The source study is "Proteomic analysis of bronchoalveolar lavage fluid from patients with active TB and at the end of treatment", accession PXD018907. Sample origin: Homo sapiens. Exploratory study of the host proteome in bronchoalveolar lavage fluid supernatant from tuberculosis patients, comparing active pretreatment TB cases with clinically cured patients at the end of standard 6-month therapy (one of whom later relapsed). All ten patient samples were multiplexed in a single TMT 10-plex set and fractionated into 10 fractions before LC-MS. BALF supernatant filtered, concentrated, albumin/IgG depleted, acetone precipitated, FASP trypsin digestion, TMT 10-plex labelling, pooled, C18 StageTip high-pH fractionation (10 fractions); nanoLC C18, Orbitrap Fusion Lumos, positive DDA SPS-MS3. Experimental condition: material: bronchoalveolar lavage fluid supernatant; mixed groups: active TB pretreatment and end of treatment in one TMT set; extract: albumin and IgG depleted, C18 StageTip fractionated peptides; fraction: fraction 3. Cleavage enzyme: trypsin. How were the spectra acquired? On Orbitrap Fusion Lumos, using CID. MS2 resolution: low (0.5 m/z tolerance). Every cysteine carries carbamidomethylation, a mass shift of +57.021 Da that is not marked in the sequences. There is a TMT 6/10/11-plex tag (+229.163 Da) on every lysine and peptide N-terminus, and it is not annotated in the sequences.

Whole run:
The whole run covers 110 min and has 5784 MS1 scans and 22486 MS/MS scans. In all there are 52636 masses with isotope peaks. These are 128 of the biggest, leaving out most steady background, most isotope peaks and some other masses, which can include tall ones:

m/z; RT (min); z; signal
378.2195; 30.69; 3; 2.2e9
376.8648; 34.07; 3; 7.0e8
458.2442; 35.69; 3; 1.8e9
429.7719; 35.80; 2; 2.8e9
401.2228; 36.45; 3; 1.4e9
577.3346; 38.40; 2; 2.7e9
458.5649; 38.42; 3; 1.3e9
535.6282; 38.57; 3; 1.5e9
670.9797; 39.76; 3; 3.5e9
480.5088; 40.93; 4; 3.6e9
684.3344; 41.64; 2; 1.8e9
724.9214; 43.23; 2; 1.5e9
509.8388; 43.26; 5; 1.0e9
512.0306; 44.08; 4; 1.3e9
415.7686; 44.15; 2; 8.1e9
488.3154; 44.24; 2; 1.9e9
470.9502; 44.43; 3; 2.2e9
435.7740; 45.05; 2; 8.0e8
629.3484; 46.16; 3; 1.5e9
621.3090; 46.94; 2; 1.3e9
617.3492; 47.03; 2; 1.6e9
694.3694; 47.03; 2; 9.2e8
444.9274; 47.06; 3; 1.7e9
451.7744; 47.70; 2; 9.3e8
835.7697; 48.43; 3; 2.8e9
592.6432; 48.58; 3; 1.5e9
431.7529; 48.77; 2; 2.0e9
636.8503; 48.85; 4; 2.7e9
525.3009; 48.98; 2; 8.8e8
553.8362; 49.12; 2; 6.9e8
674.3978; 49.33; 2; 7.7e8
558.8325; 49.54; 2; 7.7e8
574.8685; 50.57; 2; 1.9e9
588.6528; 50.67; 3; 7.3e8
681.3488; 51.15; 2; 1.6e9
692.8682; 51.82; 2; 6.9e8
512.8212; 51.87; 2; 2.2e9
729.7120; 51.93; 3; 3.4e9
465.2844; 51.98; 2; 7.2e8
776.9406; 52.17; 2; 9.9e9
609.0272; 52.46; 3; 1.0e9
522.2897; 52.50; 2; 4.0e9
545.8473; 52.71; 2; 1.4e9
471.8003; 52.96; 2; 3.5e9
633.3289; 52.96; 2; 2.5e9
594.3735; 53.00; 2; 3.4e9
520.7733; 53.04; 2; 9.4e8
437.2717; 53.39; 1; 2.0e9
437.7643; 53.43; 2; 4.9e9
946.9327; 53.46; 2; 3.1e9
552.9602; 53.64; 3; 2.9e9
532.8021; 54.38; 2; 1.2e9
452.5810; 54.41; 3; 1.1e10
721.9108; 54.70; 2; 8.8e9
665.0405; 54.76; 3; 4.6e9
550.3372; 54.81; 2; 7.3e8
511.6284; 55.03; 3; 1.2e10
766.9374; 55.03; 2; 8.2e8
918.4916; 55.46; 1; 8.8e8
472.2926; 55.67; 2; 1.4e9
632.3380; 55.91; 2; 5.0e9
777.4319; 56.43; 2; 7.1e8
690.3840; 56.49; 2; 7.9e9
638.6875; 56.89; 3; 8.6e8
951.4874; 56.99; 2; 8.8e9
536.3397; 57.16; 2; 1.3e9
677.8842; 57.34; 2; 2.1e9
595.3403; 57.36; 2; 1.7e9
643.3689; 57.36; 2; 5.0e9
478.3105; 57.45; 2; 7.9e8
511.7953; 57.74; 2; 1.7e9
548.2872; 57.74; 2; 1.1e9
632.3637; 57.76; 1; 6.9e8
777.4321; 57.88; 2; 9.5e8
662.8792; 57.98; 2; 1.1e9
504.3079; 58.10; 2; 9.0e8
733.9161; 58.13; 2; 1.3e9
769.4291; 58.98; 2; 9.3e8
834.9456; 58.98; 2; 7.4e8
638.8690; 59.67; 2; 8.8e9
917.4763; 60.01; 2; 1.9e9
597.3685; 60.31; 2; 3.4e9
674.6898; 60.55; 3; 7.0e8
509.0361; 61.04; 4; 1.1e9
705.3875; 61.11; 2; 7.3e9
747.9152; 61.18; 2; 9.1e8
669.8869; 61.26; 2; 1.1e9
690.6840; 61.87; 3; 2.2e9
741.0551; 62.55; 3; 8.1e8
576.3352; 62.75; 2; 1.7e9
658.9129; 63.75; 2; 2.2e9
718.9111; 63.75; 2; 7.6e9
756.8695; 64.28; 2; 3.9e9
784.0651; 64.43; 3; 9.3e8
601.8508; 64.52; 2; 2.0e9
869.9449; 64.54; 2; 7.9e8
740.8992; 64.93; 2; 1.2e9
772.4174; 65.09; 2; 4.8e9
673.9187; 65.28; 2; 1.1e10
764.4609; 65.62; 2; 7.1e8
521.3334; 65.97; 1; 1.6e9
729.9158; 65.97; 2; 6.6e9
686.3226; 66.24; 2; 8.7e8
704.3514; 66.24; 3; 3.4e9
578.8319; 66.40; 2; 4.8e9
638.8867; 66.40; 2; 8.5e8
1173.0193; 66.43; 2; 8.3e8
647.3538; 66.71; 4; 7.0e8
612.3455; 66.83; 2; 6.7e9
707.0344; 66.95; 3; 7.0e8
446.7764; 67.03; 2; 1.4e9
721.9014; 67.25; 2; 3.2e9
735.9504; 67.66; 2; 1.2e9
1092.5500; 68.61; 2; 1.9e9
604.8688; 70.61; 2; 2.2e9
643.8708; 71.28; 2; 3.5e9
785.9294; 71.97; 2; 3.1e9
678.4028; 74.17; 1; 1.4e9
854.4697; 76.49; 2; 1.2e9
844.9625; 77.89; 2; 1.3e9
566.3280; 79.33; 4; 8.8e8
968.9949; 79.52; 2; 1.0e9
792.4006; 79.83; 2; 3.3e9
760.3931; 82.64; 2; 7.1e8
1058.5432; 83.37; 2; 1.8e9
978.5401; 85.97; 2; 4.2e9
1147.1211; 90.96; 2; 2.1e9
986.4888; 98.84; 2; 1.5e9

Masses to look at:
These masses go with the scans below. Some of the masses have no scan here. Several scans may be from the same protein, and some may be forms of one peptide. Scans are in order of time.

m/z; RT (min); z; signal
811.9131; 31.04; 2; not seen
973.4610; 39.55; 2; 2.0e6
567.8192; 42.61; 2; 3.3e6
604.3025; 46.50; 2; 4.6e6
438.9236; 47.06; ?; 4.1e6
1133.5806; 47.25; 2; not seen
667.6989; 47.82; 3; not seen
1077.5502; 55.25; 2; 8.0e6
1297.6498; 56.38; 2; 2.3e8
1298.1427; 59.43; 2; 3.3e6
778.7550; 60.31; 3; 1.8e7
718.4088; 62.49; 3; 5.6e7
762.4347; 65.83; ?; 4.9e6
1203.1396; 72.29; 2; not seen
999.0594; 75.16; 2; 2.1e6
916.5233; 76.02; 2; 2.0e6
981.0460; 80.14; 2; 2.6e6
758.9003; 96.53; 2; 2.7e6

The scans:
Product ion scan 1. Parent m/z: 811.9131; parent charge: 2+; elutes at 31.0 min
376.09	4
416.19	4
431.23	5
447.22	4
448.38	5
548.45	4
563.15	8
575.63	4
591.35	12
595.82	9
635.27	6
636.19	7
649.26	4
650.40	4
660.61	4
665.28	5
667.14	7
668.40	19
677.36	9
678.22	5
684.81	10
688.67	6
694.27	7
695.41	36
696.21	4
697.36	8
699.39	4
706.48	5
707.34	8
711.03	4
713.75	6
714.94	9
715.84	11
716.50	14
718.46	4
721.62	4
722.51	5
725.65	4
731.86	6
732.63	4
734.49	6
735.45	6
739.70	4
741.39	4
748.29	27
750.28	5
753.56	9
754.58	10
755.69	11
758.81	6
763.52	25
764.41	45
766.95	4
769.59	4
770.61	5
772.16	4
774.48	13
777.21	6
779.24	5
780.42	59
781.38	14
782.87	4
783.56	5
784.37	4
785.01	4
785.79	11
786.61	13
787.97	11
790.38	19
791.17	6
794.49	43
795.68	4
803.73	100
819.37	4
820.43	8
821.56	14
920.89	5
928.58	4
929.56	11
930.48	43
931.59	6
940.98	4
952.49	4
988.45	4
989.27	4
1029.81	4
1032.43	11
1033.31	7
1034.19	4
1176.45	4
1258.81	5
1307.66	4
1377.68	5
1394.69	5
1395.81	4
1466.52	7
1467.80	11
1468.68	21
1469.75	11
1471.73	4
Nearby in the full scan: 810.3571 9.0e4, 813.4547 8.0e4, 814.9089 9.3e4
Candidates, best first:
- SNCPDGQSTAK - 99%
Protein: Intercellular adhesion molecule 1 (ICAM1, P05362)
Peak labels: 431.23 b2, 447.22 y2, 548.45 y3, 591.35 b3, 763.52 y5, 820.43 y6, 988.45 b7, 1032.43 y8, 1033.31 y8 M+1, 1176.45 b9

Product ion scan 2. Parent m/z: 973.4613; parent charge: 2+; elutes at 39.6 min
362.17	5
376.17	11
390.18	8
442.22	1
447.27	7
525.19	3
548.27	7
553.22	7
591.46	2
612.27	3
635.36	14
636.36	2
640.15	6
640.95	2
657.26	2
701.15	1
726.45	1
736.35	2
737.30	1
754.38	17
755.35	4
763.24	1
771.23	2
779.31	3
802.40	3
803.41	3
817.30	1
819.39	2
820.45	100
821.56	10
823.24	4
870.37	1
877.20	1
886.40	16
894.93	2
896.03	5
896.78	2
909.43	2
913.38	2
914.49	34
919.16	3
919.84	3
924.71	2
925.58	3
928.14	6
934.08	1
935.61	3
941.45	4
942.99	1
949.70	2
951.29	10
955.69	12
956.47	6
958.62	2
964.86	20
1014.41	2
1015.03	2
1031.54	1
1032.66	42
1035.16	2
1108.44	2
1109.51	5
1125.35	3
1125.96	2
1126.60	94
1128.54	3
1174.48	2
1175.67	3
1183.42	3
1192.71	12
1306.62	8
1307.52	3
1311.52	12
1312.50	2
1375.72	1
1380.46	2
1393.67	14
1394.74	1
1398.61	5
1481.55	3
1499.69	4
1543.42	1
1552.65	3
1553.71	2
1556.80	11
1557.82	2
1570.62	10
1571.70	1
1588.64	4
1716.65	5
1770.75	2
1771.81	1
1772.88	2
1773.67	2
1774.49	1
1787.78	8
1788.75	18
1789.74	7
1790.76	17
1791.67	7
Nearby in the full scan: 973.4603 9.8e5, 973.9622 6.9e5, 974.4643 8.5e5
Compared with scan 1, this peptide measures about 323.10 Da heavier. The peaks in common include that scan's y2, y3, y6 and y8. Moved by the same mass: scan 1's b2 to 754.38 (b4 here), b3 to 914.49 (b5 here), b7 to 1311.52 (b9 here), b9 to 1499.69 (b11 here).
Candidates, best first:
- CYSNCPDGQSTAK - 99%
Protein: Intercellular adhesion molecule 1 (ICAM1, P05362)
Peak labels: 362.17 a1, 376.17 y1, 390.18 b1, 447.27 y2, 525.19 a2, 548.27 y3, 553.22 b2, 612.27 a3, 635.36 y4, 636.36 y4 M+1, 640.15 b3, 640.95 b3 M+1, 754.38 b4, 755.35 b4 M+1, 802.40 y6-H2O, 820.45 y6, 821.56 y6 M+1, 886.40 a5, 914.49 b5, 935.61 y7, 1032.66 y8, 1108.44 b7-H2O, 1109.51 b7-NH3, 1126.60 b7, 1174.48 y9-H2O, 1183.42 b8, 1192.71 y9, 1306.62 y10, 1307.52 y10 M+1, 1311.52 b9, 1312.50 b9 M+1, 1380.46 b10-H2O, 1393.67 y11, 1394.74 y11 M+1, 1398.61 b10, 1481.55 b11-H2O, 1499.69 b11, 1552.65 b12-H2O, 1556.80 y12, 1557.82 y12 M+1, 1570.62 b12, 1571.70 b12 M+1

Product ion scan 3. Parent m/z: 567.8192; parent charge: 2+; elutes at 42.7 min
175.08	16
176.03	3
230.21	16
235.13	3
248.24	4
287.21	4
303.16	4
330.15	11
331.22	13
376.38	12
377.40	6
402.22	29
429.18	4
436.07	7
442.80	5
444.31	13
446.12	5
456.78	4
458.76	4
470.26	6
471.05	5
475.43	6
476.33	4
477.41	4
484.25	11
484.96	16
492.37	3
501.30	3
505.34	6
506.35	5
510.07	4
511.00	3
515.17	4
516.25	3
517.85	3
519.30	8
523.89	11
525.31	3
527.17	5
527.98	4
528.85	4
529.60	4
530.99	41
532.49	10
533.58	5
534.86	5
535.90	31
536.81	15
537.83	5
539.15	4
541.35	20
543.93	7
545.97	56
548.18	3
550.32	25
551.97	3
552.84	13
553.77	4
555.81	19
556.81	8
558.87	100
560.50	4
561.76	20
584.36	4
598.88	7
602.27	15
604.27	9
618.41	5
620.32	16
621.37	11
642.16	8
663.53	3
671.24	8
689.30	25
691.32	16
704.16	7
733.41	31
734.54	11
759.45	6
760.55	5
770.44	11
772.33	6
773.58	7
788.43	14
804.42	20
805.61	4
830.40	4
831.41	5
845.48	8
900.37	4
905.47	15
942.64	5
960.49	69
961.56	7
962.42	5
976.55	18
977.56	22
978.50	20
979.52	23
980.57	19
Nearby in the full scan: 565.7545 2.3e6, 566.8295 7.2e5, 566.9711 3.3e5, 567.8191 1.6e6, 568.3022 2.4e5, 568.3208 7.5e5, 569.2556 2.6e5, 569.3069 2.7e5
Candidates, best first:
- TLSASVGDR - 99%
Protein: Immunoglobulin kappa light chain (P0DOX7) (or a close relative)
Peak labels: 175.08 y1, 303.16 a1, 330.15 y3-NH3, 331.22 b1, 429.18 y4-NH3, 444.31 b2, 446.12 y4, 515.17 y5-H2O, 558.87 parent-H2O++, 584.36 b4-H2O, 602.27 b4, 604.27 y6, 689.30 b5, 691.32 y7, 770.44 b6-H2O, 788.43 b6, 804.42 y8, 805.61 y8 M+1, 845.48 b7, 960.49 b8, 961.56 b8 M+1

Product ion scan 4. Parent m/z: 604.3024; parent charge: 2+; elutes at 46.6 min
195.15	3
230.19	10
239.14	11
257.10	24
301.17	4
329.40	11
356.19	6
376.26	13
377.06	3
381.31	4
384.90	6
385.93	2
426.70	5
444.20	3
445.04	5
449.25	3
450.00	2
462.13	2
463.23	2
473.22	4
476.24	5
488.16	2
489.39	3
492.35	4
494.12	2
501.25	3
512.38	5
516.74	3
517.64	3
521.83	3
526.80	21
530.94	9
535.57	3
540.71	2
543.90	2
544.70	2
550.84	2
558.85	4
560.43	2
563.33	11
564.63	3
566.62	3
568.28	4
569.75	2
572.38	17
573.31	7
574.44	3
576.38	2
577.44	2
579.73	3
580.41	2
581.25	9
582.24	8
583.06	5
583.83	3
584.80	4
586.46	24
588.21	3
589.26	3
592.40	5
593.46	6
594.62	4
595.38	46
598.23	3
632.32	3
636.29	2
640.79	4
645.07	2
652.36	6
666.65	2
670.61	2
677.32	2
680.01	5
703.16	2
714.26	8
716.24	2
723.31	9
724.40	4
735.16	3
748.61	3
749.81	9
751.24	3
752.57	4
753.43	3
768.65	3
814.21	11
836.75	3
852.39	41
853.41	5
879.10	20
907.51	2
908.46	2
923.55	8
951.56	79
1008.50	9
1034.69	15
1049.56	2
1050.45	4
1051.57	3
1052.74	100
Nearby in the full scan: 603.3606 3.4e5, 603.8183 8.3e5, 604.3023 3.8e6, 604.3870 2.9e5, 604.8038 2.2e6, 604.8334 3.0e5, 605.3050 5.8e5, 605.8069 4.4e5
Candidates, best first:
- VYACEVTH - 99%
Protein: Immunoglobulin kappa light chain (P0DOX7) (or a close relative)
Peak labels: 239.14 y2-H2O, 257.10 y2, 301.17 a1, 329.40 b1, 356.19 y3, 492.35 b2, 563.33 b3, 595.38 parent-H2O++, 716.24 y6, 723.31 b4, 724.40 b4 M+1, 852.39 b5, 853.41 b5 M+1, 879.10 y7, 923.55 a6, 951.56 b6, 1034.69 b7-H2O, 1052.74 b7

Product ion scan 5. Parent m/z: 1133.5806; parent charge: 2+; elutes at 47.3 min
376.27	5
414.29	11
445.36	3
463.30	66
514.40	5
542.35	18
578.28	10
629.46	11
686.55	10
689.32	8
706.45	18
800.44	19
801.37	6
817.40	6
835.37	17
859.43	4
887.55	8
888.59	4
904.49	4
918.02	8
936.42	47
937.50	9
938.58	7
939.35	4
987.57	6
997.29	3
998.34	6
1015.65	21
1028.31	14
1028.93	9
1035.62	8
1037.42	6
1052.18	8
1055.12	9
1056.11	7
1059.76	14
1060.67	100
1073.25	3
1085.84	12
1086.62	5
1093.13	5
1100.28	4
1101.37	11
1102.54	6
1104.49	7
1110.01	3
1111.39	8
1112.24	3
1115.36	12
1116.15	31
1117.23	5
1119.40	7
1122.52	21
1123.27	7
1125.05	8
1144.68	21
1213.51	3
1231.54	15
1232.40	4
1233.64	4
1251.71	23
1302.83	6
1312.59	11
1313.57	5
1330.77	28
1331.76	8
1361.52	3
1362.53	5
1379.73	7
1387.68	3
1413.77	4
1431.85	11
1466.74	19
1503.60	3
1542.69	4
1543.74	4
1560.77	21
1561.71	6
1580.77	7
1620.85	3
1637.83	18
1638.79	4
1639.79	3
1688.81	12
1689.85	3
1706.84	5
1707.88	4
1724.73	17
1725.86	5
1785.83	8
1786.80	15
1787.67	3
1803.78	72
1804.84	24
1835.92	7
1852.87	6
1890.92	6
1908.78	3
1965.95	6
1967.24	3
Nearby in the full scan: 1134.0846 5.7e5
Candidates, best first:
- ALQSGNSQESVTEQDSK - 99%
Protein: Immunoglobulin kappa light chain (P0DOX7) (or a close relative)
Peak labels: 376.27 y1, 414.29 b2, 445.36 y2-H2O, 463.30 y2, 514.40 a3, 542.35 b3, 578.28 y3, 629.46 b4, 686.55 b5, 689.32 y4-NH3, 706.45 y4, 800.44 b6, 801.37 b6 M+1, 817.40 y5-H2O, 835.37 y5, 859.43 a7, 887.55 b7, 888.59 b7 M+1, 936.42 y6, 937.50 y6 M+1, 987.57 a8, 1015.65 b8, 1035.62 y7, 1104.49 y8-H2O, 1122.52 y8, 1144.68 b9, 1213.51 b10-H2O, 1231.54 b10, 1232.40 b10 M+1, 1233.64 y9-H2O, 1251.71 y9, 1312.59 b11-H2O, 1330.77 b11, 1331.76 b11 M+1, 1361.52 y10-H2O, 1379.73 y10, 1413.77 b12-H2O, 1431.85 b12, 1466.74 y11, 1542.69 b13-H2O, 1543.74 b13-NH3, 1560.77 b13, 1561.71 b13 M+1, 1580.77 y12, 1620.85 y13-NH3, 1637.83 y13, 1638.79 y13 M+1, 1688.81 b14, 1689.85 b14 M+1, 1706.84 y14-H2O, 1724.73 y14, 1725.86 y14 M+1, 1785.83 b15-H2O, 1786.80 b15-NH3, 1787.67 b15-NH3 M+1, 1803.78 b15, 1804.84 b15 M+1, 1835.92 y15-NH3, 1852.87 y15, 1890.92 b16, 1965.95 y16

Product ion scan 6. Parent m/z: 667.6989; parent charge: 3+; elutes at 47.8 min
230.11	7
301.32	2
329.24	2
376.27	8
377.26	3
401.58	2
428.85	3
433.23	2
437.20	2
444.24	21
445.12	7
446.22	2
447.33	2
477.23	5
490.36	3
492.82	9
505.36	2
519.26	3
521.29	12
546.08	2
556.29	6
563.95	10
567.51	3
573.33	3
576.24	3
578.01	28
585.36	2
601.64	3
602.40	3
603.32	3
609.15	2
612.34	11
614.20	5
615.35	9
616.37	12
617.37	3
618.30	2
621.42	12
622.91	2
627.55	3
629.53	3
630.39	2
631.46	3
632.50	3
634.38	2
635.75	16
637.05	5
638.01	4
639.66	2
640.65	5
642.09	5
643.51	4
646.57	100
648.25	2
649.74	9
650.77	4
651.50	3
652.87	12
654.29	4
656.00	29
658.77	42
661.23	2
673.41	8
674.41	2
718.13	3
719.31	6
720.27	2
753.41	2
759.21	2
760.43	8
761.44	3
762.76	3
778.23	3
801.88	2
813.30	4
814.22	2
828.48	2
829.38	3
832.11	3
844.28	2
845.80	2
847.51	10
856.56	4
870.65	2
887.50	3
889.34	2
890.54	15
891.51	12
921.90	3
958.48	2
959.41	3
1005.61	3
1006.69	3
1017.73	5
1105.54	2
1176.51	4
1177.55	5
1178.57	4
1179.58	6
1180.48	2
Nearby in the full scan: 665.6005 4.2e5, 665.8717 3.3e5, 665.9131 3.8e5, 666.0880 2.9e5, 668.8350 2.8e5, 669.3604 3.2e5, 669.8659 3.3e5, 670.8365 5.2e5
Candidates, best first:
- CEVTHQGLSSPVTK - 99%
Protein: Immunoglobulin kappa light chain (P0DOX7) (or a close relative)
Peak labels: 376.27 y1, 377.26 y1 M+1, 477.23 y2, 492.82 b6++, 519.26 b2, 521.29 b7++, 578.01 b8++, 612.34 b9-H2O++, 621.42 b9++, 656.00 b10-H2O++, 673.41 y4, 674.41 y4 M+1, 719.31 b4, 720.27 b4 M+1, 760.43 y5, 761.44 y5 M+1, 847.51 y6, 1017.73 y8

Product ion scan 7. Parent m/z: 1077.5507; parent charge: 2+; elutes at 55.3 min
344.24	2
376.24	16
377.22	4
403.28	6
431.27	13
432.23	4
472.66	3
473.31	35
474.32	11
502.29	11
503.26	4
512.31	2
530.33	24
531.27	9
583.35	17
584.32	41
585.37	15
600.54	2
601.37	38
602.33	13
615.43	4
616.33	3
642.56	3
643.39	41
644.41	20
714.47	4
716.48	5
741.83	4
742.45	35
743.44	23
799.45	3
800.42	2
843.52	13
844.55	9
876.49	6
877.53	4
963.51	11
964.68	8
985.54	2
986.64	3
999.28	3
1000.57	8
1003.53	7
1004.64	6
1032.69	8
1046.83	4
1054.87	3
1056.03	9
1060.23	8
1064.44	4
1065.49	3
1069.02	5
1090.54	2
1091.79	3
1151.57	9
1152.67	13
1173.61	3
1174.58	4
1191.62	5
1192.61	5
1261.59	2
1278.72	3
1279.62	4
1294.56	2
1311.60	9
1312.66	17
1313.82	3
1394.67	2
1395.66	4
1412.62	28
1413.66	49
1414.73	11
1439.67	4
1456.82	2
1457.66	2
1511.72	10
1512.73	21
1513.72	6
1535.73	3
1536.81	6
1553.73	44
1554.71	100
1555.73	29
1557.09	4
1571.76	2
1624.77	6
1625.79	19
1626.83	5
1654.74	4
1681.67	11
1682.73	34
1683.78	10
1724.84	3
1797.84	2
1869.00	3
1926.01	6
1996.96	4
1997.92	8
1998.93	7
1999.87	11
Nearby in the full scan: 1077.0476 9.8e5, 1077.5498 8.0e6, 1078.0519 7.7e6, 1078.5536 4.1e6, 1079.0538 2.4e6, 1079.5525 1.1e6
Candidates, best first:
- GGSVLVTCSTSCDQPK - 99%
Protein: Intercellular adhesion molecule 1 (ICAM1, P05362)
Peak labels: 344.24 b2, 376.24 y1, 377.22 y1 M+1, 403.28 a3, 431.27 b3, 432.23 b3 M+1, 473.31 y2, 474.32 y2 M+1, 502.29 a4, 512.31 b4-H2O, 530.33 b4, 531.27 b4 M+1, 583.35 y3-H2O, 584.32 y3-NH3, 585.37 y3-NH3 M+1, 601.37 y3, 602.33 y3 M+1, 615.43 a5, 643.39 b5, 644.41 b5 M+1, 714.47 a6, 716.48 y4, 742.45 b6, 843.52 b7, 876.49 y5, 877.53 y5 M+1, 963.51 y6, 964.68 y6 M+1, 985.54 b8-H2O, 1003.53 b8, 1064.44 y7, 1065.49 y7 M+1, 1090.54 b9, 1151.57 y8, 1173.61 b10-H2O, 1191.62 b10, 1278.72 b11, 1294.56 y9-NH3, 1311.60 y9, 1394.67 y10-H2O, 1395.66 y10-NH3, 1412.62 y10, 1511.72 y11, 1535.73 b13-H2O, 1553.73 b13, 1624.77 y12, 1681.67 b14

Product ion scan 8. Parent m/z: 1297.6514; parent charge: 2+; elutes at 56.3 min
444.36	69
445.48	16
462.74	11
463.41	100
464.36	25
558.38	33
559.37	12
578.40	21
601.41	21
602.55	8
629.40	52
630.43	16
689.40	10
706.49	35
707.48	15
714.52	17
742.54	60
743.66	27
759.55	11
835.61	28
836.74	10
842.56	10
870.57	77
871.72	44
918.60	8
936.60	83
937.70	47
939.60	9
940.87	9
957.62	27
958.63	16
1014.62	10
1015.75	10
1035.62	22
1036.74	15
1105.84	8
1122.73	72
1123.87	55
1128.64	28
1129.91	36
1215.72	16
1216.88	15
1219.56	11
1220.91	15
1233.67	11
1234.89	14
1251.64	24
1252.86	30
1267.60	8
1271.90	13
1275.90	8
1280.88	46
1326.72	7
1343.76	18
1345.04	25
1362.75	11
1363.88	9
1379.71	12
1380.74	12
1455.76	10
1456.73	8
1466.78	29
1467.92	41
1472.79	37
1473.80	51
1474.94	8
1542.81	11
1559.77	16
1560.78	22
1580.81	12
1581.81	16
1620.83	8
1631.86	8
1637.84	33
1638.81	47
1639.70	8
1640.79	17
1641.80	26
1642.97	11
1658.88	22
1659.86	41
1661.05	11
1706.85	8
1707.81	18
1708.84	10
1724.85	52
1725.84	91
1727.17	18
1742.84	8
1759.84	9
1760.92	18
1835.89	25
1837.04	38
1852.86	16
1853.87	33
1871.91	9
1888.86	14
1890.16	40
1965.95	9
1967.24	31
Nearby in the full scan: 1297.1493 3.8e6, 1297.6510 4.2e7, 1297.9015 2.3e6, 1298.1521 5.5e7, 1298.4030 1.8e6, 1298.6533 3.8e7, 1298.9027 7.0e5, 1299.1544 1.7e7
Against scan 5, the neutral mass is about 328.14 Da heavier. The peaks in common include that scan's y9, y10, y11, y12, y13, y14, y15 and y16. Shifted by that mass: that scan's b2 to 742.54 (b5 here), b3 to 870.57 (b6 here), b4 to 957.62 (b7 here), b5 to 1014.62 (b8 here), b6 to 1128.64 (b9 here).
Candidates, best first:
- VDNALQSGNSQESVTEQDSK - 99%
Protein: Immunoglobulin kappa light chain (P0DOX7) (or a close relative)
Peak labels: 444.36 b2, 445.48 b2 M+1, 463.41 y2, 464.36 y2 M+1, 558.38 b3, 559.37 b3 M+1, 578.40 y3, 601.41 a4, 629.40 b4, 630.43 b4 M+1, 706.49 y4, 707.48 y4 M+1, 714.52 a5, 742.54 b5, 743.66 b5 M+1, 835.61 y5, 836.74 y5 M+1, 842.56 a6, 870.57 b6, 871.72 b6 M+1, 918.60 y6-H2O, 936.60 y6, 937.70 y6 M+1, 939.60 b7-H2O, 957.62 b7, 958.63 b7 M+1, 1014.62 b8, 1035.62 y7, 1036.74 y7 M+1, 1122.73 y8, 1123.87 y8 M+1, 1128.64 b9, 1215.72 b10, 1233.67 y9-H2O, 1251.64 y9, 1326.72 b11-NH3, 1343.76 b11, 1362.75 y10-NH3, 1363.88 y10-NH3 M+1, 1379.71 y10, 1380.74 y10 M+1, 1455.76 b12-NH3, 1456.73 b12-NH3 M+1, 1466.78 y11, 1472.79 b12, 1542.81 b13-NH3, 1559.77 b13, 1580.81 y12, 1620.83 y13-NH3, 1637.84 y13, 1640.79 b14-H2O, 1641.80 b14-NH3, 1642.97 b14-NH3 M+1, 1658.88 b14, 1706.85 y14-H2O, 1724.85 y14, 1742.84 b15-NH3, 1759.84 b15, 1835.89 y15-NH3, 1852.86 y15, 1871.91 b16-NH3, 1888.86 b16, 1965.95 y16

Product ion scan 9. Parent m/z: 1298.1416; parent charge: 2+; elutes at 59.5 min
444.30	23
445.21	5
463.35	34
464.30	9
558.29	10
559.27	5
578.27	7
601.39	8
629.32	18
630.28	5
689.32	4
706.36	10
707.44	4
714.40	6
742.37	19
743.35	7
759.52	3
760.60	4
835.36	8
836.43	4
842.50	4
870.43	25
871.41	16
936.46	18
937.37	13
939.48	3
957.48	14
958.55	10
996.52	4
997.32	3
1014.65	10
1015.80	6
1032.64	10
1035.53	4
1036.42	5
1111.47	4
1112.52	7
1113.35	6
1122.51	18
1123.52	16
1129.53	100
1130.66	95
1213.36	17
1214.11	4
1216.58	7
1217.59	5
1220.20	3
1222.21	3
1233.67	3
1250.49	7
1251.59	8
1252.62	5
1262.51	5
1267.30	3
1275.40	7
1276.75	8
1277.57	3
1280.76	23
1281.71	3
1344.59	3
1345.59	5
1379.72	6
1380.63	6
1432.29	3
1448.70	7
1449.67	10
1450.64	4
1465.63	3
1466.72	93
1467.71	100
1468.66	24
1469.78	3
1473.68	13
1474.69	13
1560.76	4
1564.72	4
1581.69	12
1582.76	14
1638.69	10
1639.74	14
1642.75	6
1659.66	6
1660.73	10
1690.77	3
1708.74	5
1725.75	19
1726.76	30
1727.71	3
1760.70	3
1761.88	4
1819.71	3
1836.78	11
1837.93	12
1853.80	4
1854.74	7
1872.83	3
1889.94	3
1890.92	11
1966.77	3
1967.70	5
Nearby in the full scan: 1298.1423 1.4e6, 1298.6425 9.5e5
Against scan 8, the neutral mass is about 0.98 Da heavier. Shared peaks include scan 8's y4, y5, y6, y7, y8, y9, y10 and y11.
Candidates, best first:
- VDNALQSGN(deam)SQESVTEQDSK - 99%
Protein: Immunoglobulin kappa light chain (P0DOX7) (or a close relative)
Peak labels: 444.30 b2, 463.35 y2, 464.30 y2 M+1, 558.29 b3, 578.27 y3, 601.39 a4, 629.32 b4, 630.28 b4 M+1, 689.32 y4-NH3, 706.36 y4, 707.44 y4 M+1, 714.40 a5, 742.37 b5, 743.35 b5 M+1, 835.36 y5, 836.43 y5 M+1, 842.50 a6, 870.43 b6, 871.41 b6 M+1, 936.46 y6, 937.37 y6 M+1, 939.48 b7-H2O, 957.48 b7, 958.55 b7 M+1, 996.52 b8-H2O, 997.32 b8-H2O M+1, 1014.65 b8, 1015.80 b8 M+1, 1035.53 y7, 1111.47 b9-H2O, 1112.52 b9-NH3, 1113.35 b9-NH3 M+1, 1122.51 y8, 1123.52 y8 M+1, 1129.53 b9, 1216.58 b10, 1217.59 b10 M+1, 1233.67 y9-H2O, 1251.59 y9, 1252.62 y9 M+1, 1344.59 b11, 1379.72 y10, 1380.63 y10 M+1, 1448.70 y11-H2O, 1449.67 y11-NH3, 1450.64 y11-NH3 M+1, 1466.72 y11, 1467.71 y11 M+1, 1473.68 b12, 1474.69 b12 M+1, 1560.76 b13, 1564.72 y12-NH3, 1581.69 y12, 1582.76 y12 M+1, 1638.69 y13, 1642.75 b14-NH3, 1659.66 b14, 1708.74 y14-NH3, 1725.75 y14, 1760.70 b15, 1761.88 b15 M+1, 1836.78 y15-NH3, 1837.93 y15-NH3 M+1, 1853.80 y15, 1872.83 b16-NH3, 1889.94 b16

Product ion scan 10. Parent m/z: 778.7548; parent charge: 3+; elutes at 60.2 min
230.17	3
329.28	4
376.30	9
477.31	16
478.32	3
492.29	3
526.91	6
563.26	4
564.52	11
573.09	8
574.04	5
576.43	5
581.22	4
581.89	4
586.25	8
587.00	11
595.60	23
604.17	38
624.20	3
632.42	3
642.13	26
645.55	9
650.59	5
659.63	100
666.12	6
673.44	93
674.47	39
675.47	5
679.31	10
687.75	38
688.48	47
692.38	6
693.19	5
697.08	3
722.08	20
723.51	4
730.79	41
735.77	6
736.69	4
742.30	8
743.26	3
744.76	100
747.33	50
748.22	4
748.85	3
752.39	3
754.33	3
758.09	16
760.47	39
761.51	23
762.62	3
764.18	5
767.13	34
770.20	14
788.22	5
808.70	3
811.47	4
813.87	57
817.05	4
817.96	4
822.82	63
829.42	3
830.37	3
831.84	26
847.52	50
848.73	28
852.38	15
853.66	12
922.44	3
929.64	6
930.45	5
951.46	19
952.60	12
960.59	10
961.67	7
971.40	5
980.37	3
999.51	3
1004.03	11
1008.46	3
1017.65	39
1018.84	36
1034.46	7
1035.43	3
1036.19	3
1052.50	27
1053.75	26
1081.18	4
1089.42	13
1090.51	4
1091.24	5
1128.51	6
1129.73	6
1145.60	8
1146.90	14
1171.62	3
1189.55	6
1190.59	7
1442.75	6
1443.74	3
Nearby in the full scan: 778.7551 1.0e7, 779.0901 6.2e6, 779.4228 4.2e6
Relative to scan 6, the neutral mass is about 333.17 Da heavier. Recurring here: that scan's y1, y2, y4, y5, y6 and y8. Moved by the same mass, divided by the ion's charge: scan 6's b2 to 852.38 (b5 here), b4 to 1052.50 (b7 here), b6++ to 659.63 (b9++ here), b7++ to 687.75 (b10++ here), b8++ to 744.76 (b11++ here).
Candidates, best first:
- VYACEVTHQGLSSPVTK - 99%
Protein: Immunoglobulin kappa light chain (P0DOX7) (or a close relative)
Peak labels: 329.28 b1, 376.30 y1, 477.31 y2, 478.32 y2 M+1, 492.29 b2, 563.26 b3, 564.52 y9-H2O++, 576.43 y3, 595.60 b8++, 642.13 y10++, 659.63 b9++, 673.44 y4, 674.47 y4 M+1, 679.31 b10-NH3++ or b10-H2O++, 687.75 b10++, 692.38 y11++, 723.51 b4, 742.30 y12++, 744.76 b11++, 760.47 y5, 761.51 y5 M+1, 831.84 b13++, 847.52 y6, 852.38 b5, 929.64 b15++, 951.46 b6, 952.60 b6 M+1, 960.59 y7, 961.67 y7 M+1, 1017.65 y8, 1052.50 b7, 1145.60 y9, 1171.62 b8-H2O, 1189.55 b8

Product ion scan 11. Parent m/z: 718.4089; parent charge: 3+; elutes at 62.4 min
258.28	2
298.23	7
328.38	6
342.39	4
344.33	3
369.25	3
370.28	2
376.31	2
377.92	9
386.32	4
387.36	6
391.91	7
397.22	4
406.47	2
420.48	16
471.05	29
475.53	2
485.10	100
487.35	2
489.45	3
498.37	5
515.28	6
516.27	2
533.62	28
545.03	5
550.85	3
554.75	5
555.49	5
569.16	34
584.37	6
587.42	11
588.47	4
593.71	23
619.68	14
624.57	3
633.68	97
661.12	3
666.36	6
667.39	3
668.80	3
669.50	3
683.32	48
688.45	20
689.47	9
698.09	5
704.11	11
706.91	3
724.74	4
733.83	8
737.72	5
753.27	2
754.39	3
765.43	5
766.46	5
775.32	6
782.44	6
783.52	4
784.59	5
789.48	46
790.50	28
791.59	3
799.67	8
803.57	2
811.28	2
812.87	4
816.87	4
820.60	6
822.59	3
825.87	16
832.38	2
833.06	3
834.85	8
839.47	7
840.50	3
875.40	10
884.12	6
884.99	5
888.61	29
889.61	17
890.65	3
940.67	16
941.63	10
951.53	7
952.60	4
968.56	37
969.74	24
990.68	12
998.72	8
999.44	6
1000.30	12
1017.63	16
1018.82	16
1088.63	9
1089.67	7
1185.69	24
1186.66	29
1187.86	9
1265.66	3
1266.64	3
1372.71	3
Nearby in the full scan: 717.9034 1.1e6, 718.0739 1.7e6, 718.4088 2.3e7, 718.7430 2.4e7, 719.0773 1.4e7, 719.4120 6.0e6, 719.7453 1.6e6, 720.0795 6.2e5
Candidates, best first:
- REPAVGEPAEVTTTVLVR - 99%
Protein: Intercellular adhesion molecule 1 (ICAM1, P05362)
Peak labels: 369.25 y3-H2O, 386.32 b1, 387.36 y3, 420.48 b6++, 485.10 b7++, 487.35 a2, 515.28 b2, 516.27 b2 M+1, 533.62 b8++, 545.03 y10++, 569.16 b9++, 587.42 y5, 588.47 y5 M+1, 593.71 y11++, 633.68 b10++, 666.36 b4-NH3, 667.39 b4-NH3 M+1, 683.32 b4 or b11++, 688.45 y6, 689.47 y6 M+1, 733.83 b12++, 765.43 b5-NH3, 782.44 b5, 783.52 b5 M+1, 789.48 y7, 790.50 y7 M+1, 839.47 b6, 840.50 b6 M+1, 884.12 b15++, 888.61 y8, 889.61 y8 M+1, 940.67 b16++, 951.53 b7-NH3, 952.60 b7-NH3 M+1, 968.56 b7, 969.74 b7 M+1, 1017.63 y9, 1088.63 y10, 1089.67 y10 M+1, 1185.69 y11, 1265.66 b10, 1266.64 b10 M+1

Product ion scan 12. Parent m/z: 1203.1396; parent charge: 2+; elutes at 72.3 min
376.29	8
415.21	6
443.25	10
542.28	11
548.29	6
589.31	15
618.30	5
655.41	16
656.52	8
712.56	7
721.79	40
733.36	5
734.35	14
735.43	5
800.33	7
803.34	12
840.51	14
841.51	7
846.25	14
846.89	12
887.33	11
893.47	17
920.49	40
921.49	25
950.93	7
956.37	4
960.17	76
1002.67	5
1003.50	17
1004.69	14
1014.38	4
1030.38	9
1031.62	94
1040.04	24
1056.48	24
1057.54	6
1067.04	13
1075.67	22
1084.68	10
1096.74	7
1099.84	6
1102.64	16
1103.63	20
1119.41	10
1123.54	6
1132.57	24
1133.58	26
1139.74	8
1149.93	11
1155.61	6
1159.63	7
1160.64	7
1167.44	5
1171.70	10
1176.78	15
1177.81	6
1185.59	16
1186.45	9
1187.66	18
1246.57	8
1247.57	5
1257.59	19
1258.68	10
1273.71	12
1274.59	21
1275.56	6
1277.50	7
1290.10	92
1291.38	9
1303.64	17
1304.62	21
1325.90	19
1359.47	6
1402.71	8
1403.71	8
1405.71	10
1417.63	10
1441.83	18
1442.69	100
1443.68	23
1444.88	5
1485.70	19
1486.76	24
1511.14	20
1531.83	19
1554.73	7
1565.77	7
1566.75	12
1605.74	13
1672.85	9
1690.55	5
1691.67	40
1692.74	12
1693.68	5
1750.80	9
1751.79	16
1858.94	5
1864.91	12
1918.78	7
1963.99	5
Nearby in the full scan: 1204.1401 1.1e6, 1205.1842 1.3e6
Candidates, best first:
- NVVLGQYVGNPDGEGEATK - 99%
Protein: Glucose-6-phosphate 1-dehydrogenase (G6PD, P11413)
Peak labels: 376.29 y1, 415.21 a2, 443.25 b2, 542.28 b3, 548.29 y3, 655.41 b4, 656.52 b4 M+1, 712.56 b5, 734.35 y5, 735.43 y5 M+1, 840.51 b6, 841.51 b6 M+1, 920.49 y7, 921.49 y7 M+1, 1003.50 b7, 1031.62 y18++, 1084.68 b8-H2O, 1102.64 b8, 1132.57 y9, 1159.63 b9, 1246.57 y10, 1247.57 y10 M+1, 1273.71 b10, 1303.64 y11, 1402.71 y12, 1403.71 y12 M+1, 1485.70 b12, 1565.77 y13, 1750.80 y15

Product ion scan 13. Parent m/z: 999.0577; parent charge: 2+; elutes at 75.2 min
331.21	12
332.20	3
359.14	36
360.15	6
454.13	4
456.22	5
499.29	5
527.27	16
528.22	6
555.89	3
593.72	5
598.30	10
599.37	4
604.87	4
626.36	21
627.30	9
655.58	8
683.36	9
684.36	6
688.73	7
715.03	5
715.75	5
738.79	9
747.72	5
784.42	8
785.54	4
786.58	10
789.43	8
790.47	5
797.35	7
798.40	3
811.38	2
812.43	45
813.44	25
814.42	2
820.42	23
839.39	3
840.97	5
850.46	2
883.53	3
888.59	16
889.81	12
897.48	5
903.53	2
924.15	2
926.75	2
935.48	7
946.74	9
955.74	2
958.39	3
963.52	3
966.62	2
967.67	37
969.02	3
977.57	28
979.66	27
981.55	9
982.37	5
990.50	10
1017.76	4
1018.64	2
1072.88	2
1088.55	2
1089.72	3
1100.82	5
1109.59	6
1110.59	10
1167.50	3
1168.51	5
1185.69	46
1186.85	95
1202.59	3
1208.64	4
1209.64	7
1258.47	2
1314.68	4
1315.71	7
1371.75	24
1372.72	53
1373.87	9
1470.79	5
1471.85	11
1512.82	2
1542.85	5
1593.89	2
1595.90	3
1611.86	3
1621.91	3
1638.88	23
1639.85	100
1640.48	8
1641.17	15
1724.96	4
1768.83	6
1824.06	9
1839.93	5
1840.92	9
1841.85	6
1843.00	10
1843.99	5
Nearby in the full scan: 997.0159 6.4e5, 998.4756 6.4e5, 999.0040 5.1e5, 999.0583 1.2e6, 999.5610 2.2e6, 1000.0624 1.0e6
Compared with scan 11, the neutral mass is about 156.10 Da lighter. The peaks in common include scan 11's y7, y8, y10 and y11. Shifted by that mass: that scan's b2 to 359.14 (b1 here), b5 to 626.36 (b4 here), b6 to 683.36 (b5 here), b7 to 812.43 (b6 here), b10 to 1109.59 (b9 here).
Candidates, best first:
- EPAVGEPAEVTTTVLVR - 99%
Protein: Intercellular adhesion molecule 1 (ICAM1, P05362)
Peak labels: 331.21 a1, 359.14 b1, 360.15 b1 M+1, 456.22 b2, 499.29 a3, 527.27 b3, 528.22 b3 M+1, 598.30 a4, 626.36 b4, 627.30 b4 M+1, 683.36 b5, 784.42 a6, 789.43 y7, 790.47 y7 M+1, 812.43 b6, 813.44 b6 M+1, 820.42 y16++, 888.59 y8, 1088.55 y10, 1109.59 b9, 1185.69 y11, 1208.64 b10, 1314.68 y12, 1371.75 y13, 1470.79 y14, 1621.91 y16-NH3, 1638.88 y16

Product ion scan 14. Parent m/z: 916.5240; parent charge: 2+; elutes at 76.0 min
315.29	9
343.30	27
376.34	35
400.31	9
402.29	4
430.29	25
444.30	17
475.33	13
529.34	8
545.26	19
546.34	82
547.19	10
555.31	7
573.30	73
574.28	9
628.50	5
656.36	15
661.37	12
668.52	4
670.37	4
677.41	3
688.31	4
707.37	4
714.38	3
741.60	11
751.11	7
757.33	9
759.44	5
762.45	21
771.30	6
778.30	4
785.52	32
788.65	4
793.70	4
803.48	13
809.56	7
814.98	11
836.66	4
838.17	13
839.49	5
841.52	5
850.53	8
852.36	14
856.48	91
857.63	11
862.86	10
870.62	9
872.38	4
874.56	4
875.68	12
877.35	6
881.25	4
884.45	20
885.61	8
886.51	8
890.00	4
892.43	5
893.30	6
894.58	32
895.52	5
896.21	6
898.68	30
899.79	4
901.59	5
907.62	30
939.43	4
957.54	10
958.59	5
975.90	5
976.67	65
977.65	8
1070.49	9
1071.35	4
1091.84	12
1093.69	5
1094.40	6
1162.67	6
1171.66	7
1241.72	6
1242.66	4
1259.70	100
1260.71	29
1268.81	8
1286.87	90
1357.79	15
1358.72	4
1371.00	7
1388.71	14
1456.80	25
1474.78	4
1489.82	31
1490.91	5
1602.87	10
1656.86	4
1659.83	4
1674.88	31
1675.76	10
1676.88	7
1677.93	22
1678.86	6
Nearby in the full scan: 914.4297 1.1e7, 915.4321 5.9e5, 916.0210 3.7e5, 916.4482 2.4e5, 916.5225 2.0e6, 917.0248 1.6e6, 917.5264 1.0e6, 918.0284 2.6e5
Candidates, best first:
- LTEPADTITDAVK - 99%
Protein: Kallikrein-1 (KLK1, P06870)
Peak labels: 315.29 a1, 343.30 b1, 376.34 y1, 444.30 b2, 475.33 y2, 529.34 y3-NH3, 545.26 a3, 546.34 y3 or y8++, 555.31 b3-H2O, 573.30 b3, 574.28 b3 M+1, 661.37 y4, 670.37 b4, 741.60 b5, 762.45 y5, 856.48 b6, 857.63 b6 M+1, 875.68 y6, 907.62 parent-H2O++, 939.43 b7-H2O, 957.54 b7, 976.67 y7, 977.65 y7 M+1, 1070.49 b8, 1071.35 b8 M+1, 1162.67 y9, 1171.66 b9, 1241.72 y10-H2O, 1259.70 y10, 1260.71 y10 M+1, 1286.87 b10, 1357.79 b11, 1358.72 b11 M+1, 1388.71 y11, 1456.80 b12, 1489.82 y12, 1490.91 y12 M+1

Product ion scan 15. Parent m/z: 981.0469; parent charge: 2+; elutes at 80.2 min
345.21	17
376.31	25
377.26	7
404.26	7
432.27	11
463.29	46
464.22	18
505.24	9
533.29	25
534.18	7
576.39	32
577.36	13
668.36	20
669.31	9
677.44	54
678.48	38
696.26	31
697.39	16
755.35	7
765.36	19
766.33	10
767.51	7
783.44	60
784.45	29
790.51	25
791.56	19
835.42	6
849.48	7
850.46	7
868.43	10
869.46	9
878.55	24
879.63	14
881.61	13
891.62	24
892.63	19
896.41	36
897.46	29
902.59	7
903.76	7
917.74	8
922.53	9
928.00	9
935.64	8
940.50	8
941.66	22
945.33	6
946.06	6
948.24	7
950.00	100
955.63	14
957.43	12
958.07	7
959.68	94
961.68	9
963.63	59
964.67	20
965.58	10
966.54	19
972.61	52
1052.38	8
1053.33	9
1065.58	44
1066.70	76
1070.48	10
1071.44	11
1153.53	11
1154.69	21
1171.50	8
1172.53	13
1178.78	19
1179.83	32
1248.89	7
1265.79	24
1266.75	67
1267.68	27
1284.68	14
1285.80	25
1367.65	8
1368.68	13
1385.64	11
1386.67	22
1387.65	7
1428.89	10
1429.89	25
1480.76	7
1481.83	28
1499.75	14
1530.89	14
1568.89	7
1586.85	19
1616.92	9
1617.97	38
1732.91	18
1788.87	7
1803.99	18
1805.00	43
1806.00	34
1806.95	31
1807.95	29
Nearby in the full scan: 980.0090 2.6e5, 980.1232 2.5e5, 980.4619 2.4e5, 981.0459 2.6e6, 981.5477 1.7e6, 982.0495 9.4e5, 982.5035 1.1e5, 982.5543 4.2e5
Candidates, best first:
- DSTYSLSSTLTLSK - 99%
Protein: Immunoglobulin kappa light chain (P0DOX7) (or a close relative)
Peak labels: 345.21 b1, 376.31 y1, 377.26 y1 M+1, 404.26 a2, 432.27 b2, 463.29 y2, 464.22 y2 M+1, 505.24 a3, 533.29 b3, 534.18 b3 M+1, 576.39 y3, 577.36 y3 M+1, 668.36 a4, 677.44 y4, 696.26 b4, 697.39 b4 M+1, 755.35 a5, 765.36 b5-H2O, 766.33 b5-H2O M+1, 783.44 b5, 784.45 b5 M+1, 790.51 y5, 868.43 a6, 891.62 y6, 896.41 b6, 1052.38 b8-H2O, 1065.58 y8, 1070.48 b8, 1153.53 b9-H2O, 1171.50 b9, 1178.78 y9, 1265.79 y10, 1284.68 b10, 1367.65 b11-H2O, 1385.64 b11, 1428.89 y11, 1480.76 b12-H2O, 1616.92 y13

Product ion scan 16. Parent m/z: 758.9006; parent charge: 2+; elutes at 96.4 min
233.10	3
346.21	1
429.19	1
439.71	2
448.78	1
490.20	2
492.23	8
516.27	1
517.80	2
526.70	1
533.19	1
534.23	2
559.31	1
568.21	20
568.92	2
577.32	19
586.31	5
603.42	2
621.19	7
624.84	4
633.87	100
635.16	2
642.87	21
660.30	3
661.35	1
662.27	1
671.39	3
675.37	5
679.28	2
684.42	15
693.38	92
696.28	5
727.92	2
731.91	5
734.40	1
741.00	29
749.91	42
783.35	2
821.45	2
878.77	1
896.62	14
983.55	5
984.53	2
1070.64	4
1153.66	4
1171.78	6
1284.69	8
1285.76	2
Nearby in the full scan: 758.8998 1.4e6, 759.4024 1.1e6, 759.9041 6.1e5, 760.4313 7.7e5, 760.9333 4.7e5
Compared with scan 15, this peptide measures about 444.29 Da lighter. Shared peaks include that scan's b4, b5, b6, b8, b9 and b10. Shifted by that mass: scan 15's y4 to 233.10 (y2 here), y10 to 821.45 (y8 here).
Candidates, best first:
- DSTYSLSSTLTL - 99%
Protein: Immunoglobulin kappa light chain (P0DOX7) (or a close relative)
Peak labels: 233.10 y2, 534.23 y5, 696.28 b4, 749.91 parent-H2O++, 783.35 b5, 821.45 y8, 896.62 b6, 983.55 b7, 1070.64 b8, 1153.66 b9-H2O, 1171.78 b9, 1284.69 b10, 1285.76 b10 M+1

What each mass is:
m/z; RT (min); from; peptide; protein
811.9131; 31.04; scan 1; SNCPDGQSTAK; ICAM1
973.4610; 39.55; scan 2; CYSNCPDGQSTAK; ICAM1
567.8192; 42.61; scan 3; TLSASVGDR; Immunoglobulin kappa light chain (P0DOX7) (or a close relative)
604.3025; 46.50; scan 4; VYACEVTH; Immunoglobulin kappa light chain (P0DOX7) (or a close relative)
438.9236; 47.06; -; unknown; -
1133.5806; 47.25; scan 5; ALQSGNSQESVTEQDSK; Immunoglobulin kappa light chain (P0DOX7) (or a close relative)
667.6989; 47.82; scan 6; CEVTHQGLSSPVTK; Immunoglobulin kappa light chain (P0DOX7) (or a close relative)
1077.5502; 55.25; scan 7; GGSVLVTCSTSCDQPK; ICAM1
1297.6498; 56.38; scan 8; VDNALQSGNSQESVTEQDSK; Immunoglobulin kappa light chain (P0DOX7) (or a close relative)
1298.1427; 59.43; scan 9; VDNALQSGN(deam)SQESVTEQDSK; Immunoglobulin kappa light chain (P0DOX7) (or a close relative)
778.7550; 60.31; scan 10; VYACEVTHQGLSSPVTK; Immunoglobulin kappa light chain (P0DOX7) (or a close relative)
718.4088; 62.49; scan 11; REPAVGEPAEVTTTVLVR; ICAM1
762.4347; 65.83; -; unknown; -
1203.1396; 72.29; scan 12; NVVLGQYVGNPDGEGEATK; G6PD
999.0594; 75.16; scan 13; EPAVGEPAEVTTTVLVR; ICAM1
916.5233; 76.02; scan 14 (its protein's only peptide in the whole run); LTEPADTITDAVK; KLK1 (rests on one peptide)
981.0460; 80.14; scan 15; DSTYSLSSTLTLSK; Immunoglobulin kappa light chain (P0DOX7) (or a close relative)
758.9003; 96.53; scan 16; DSTYSLSSTLTL; Immunoglobulin kappa light chain (P0DOX7) (or a close relative)

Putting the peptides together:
- Scans 1, 2, 7, 11 and 13: 5 peptides of Intercellular adhesion molecule 1 (ICAM1, P05362). These scans cover residues 41-56, 92-104 and 159-176 of its 532 residues.
- Scans 3, 4, 5, 6, 8, 9, 10, 15 and 16: 8 peptides of Immunoglobulin kappa light chain (P0DOX7). These scans cover residues 10-18, 150-183 and 191-207 of its 214 residues. Each could also come from a close relative.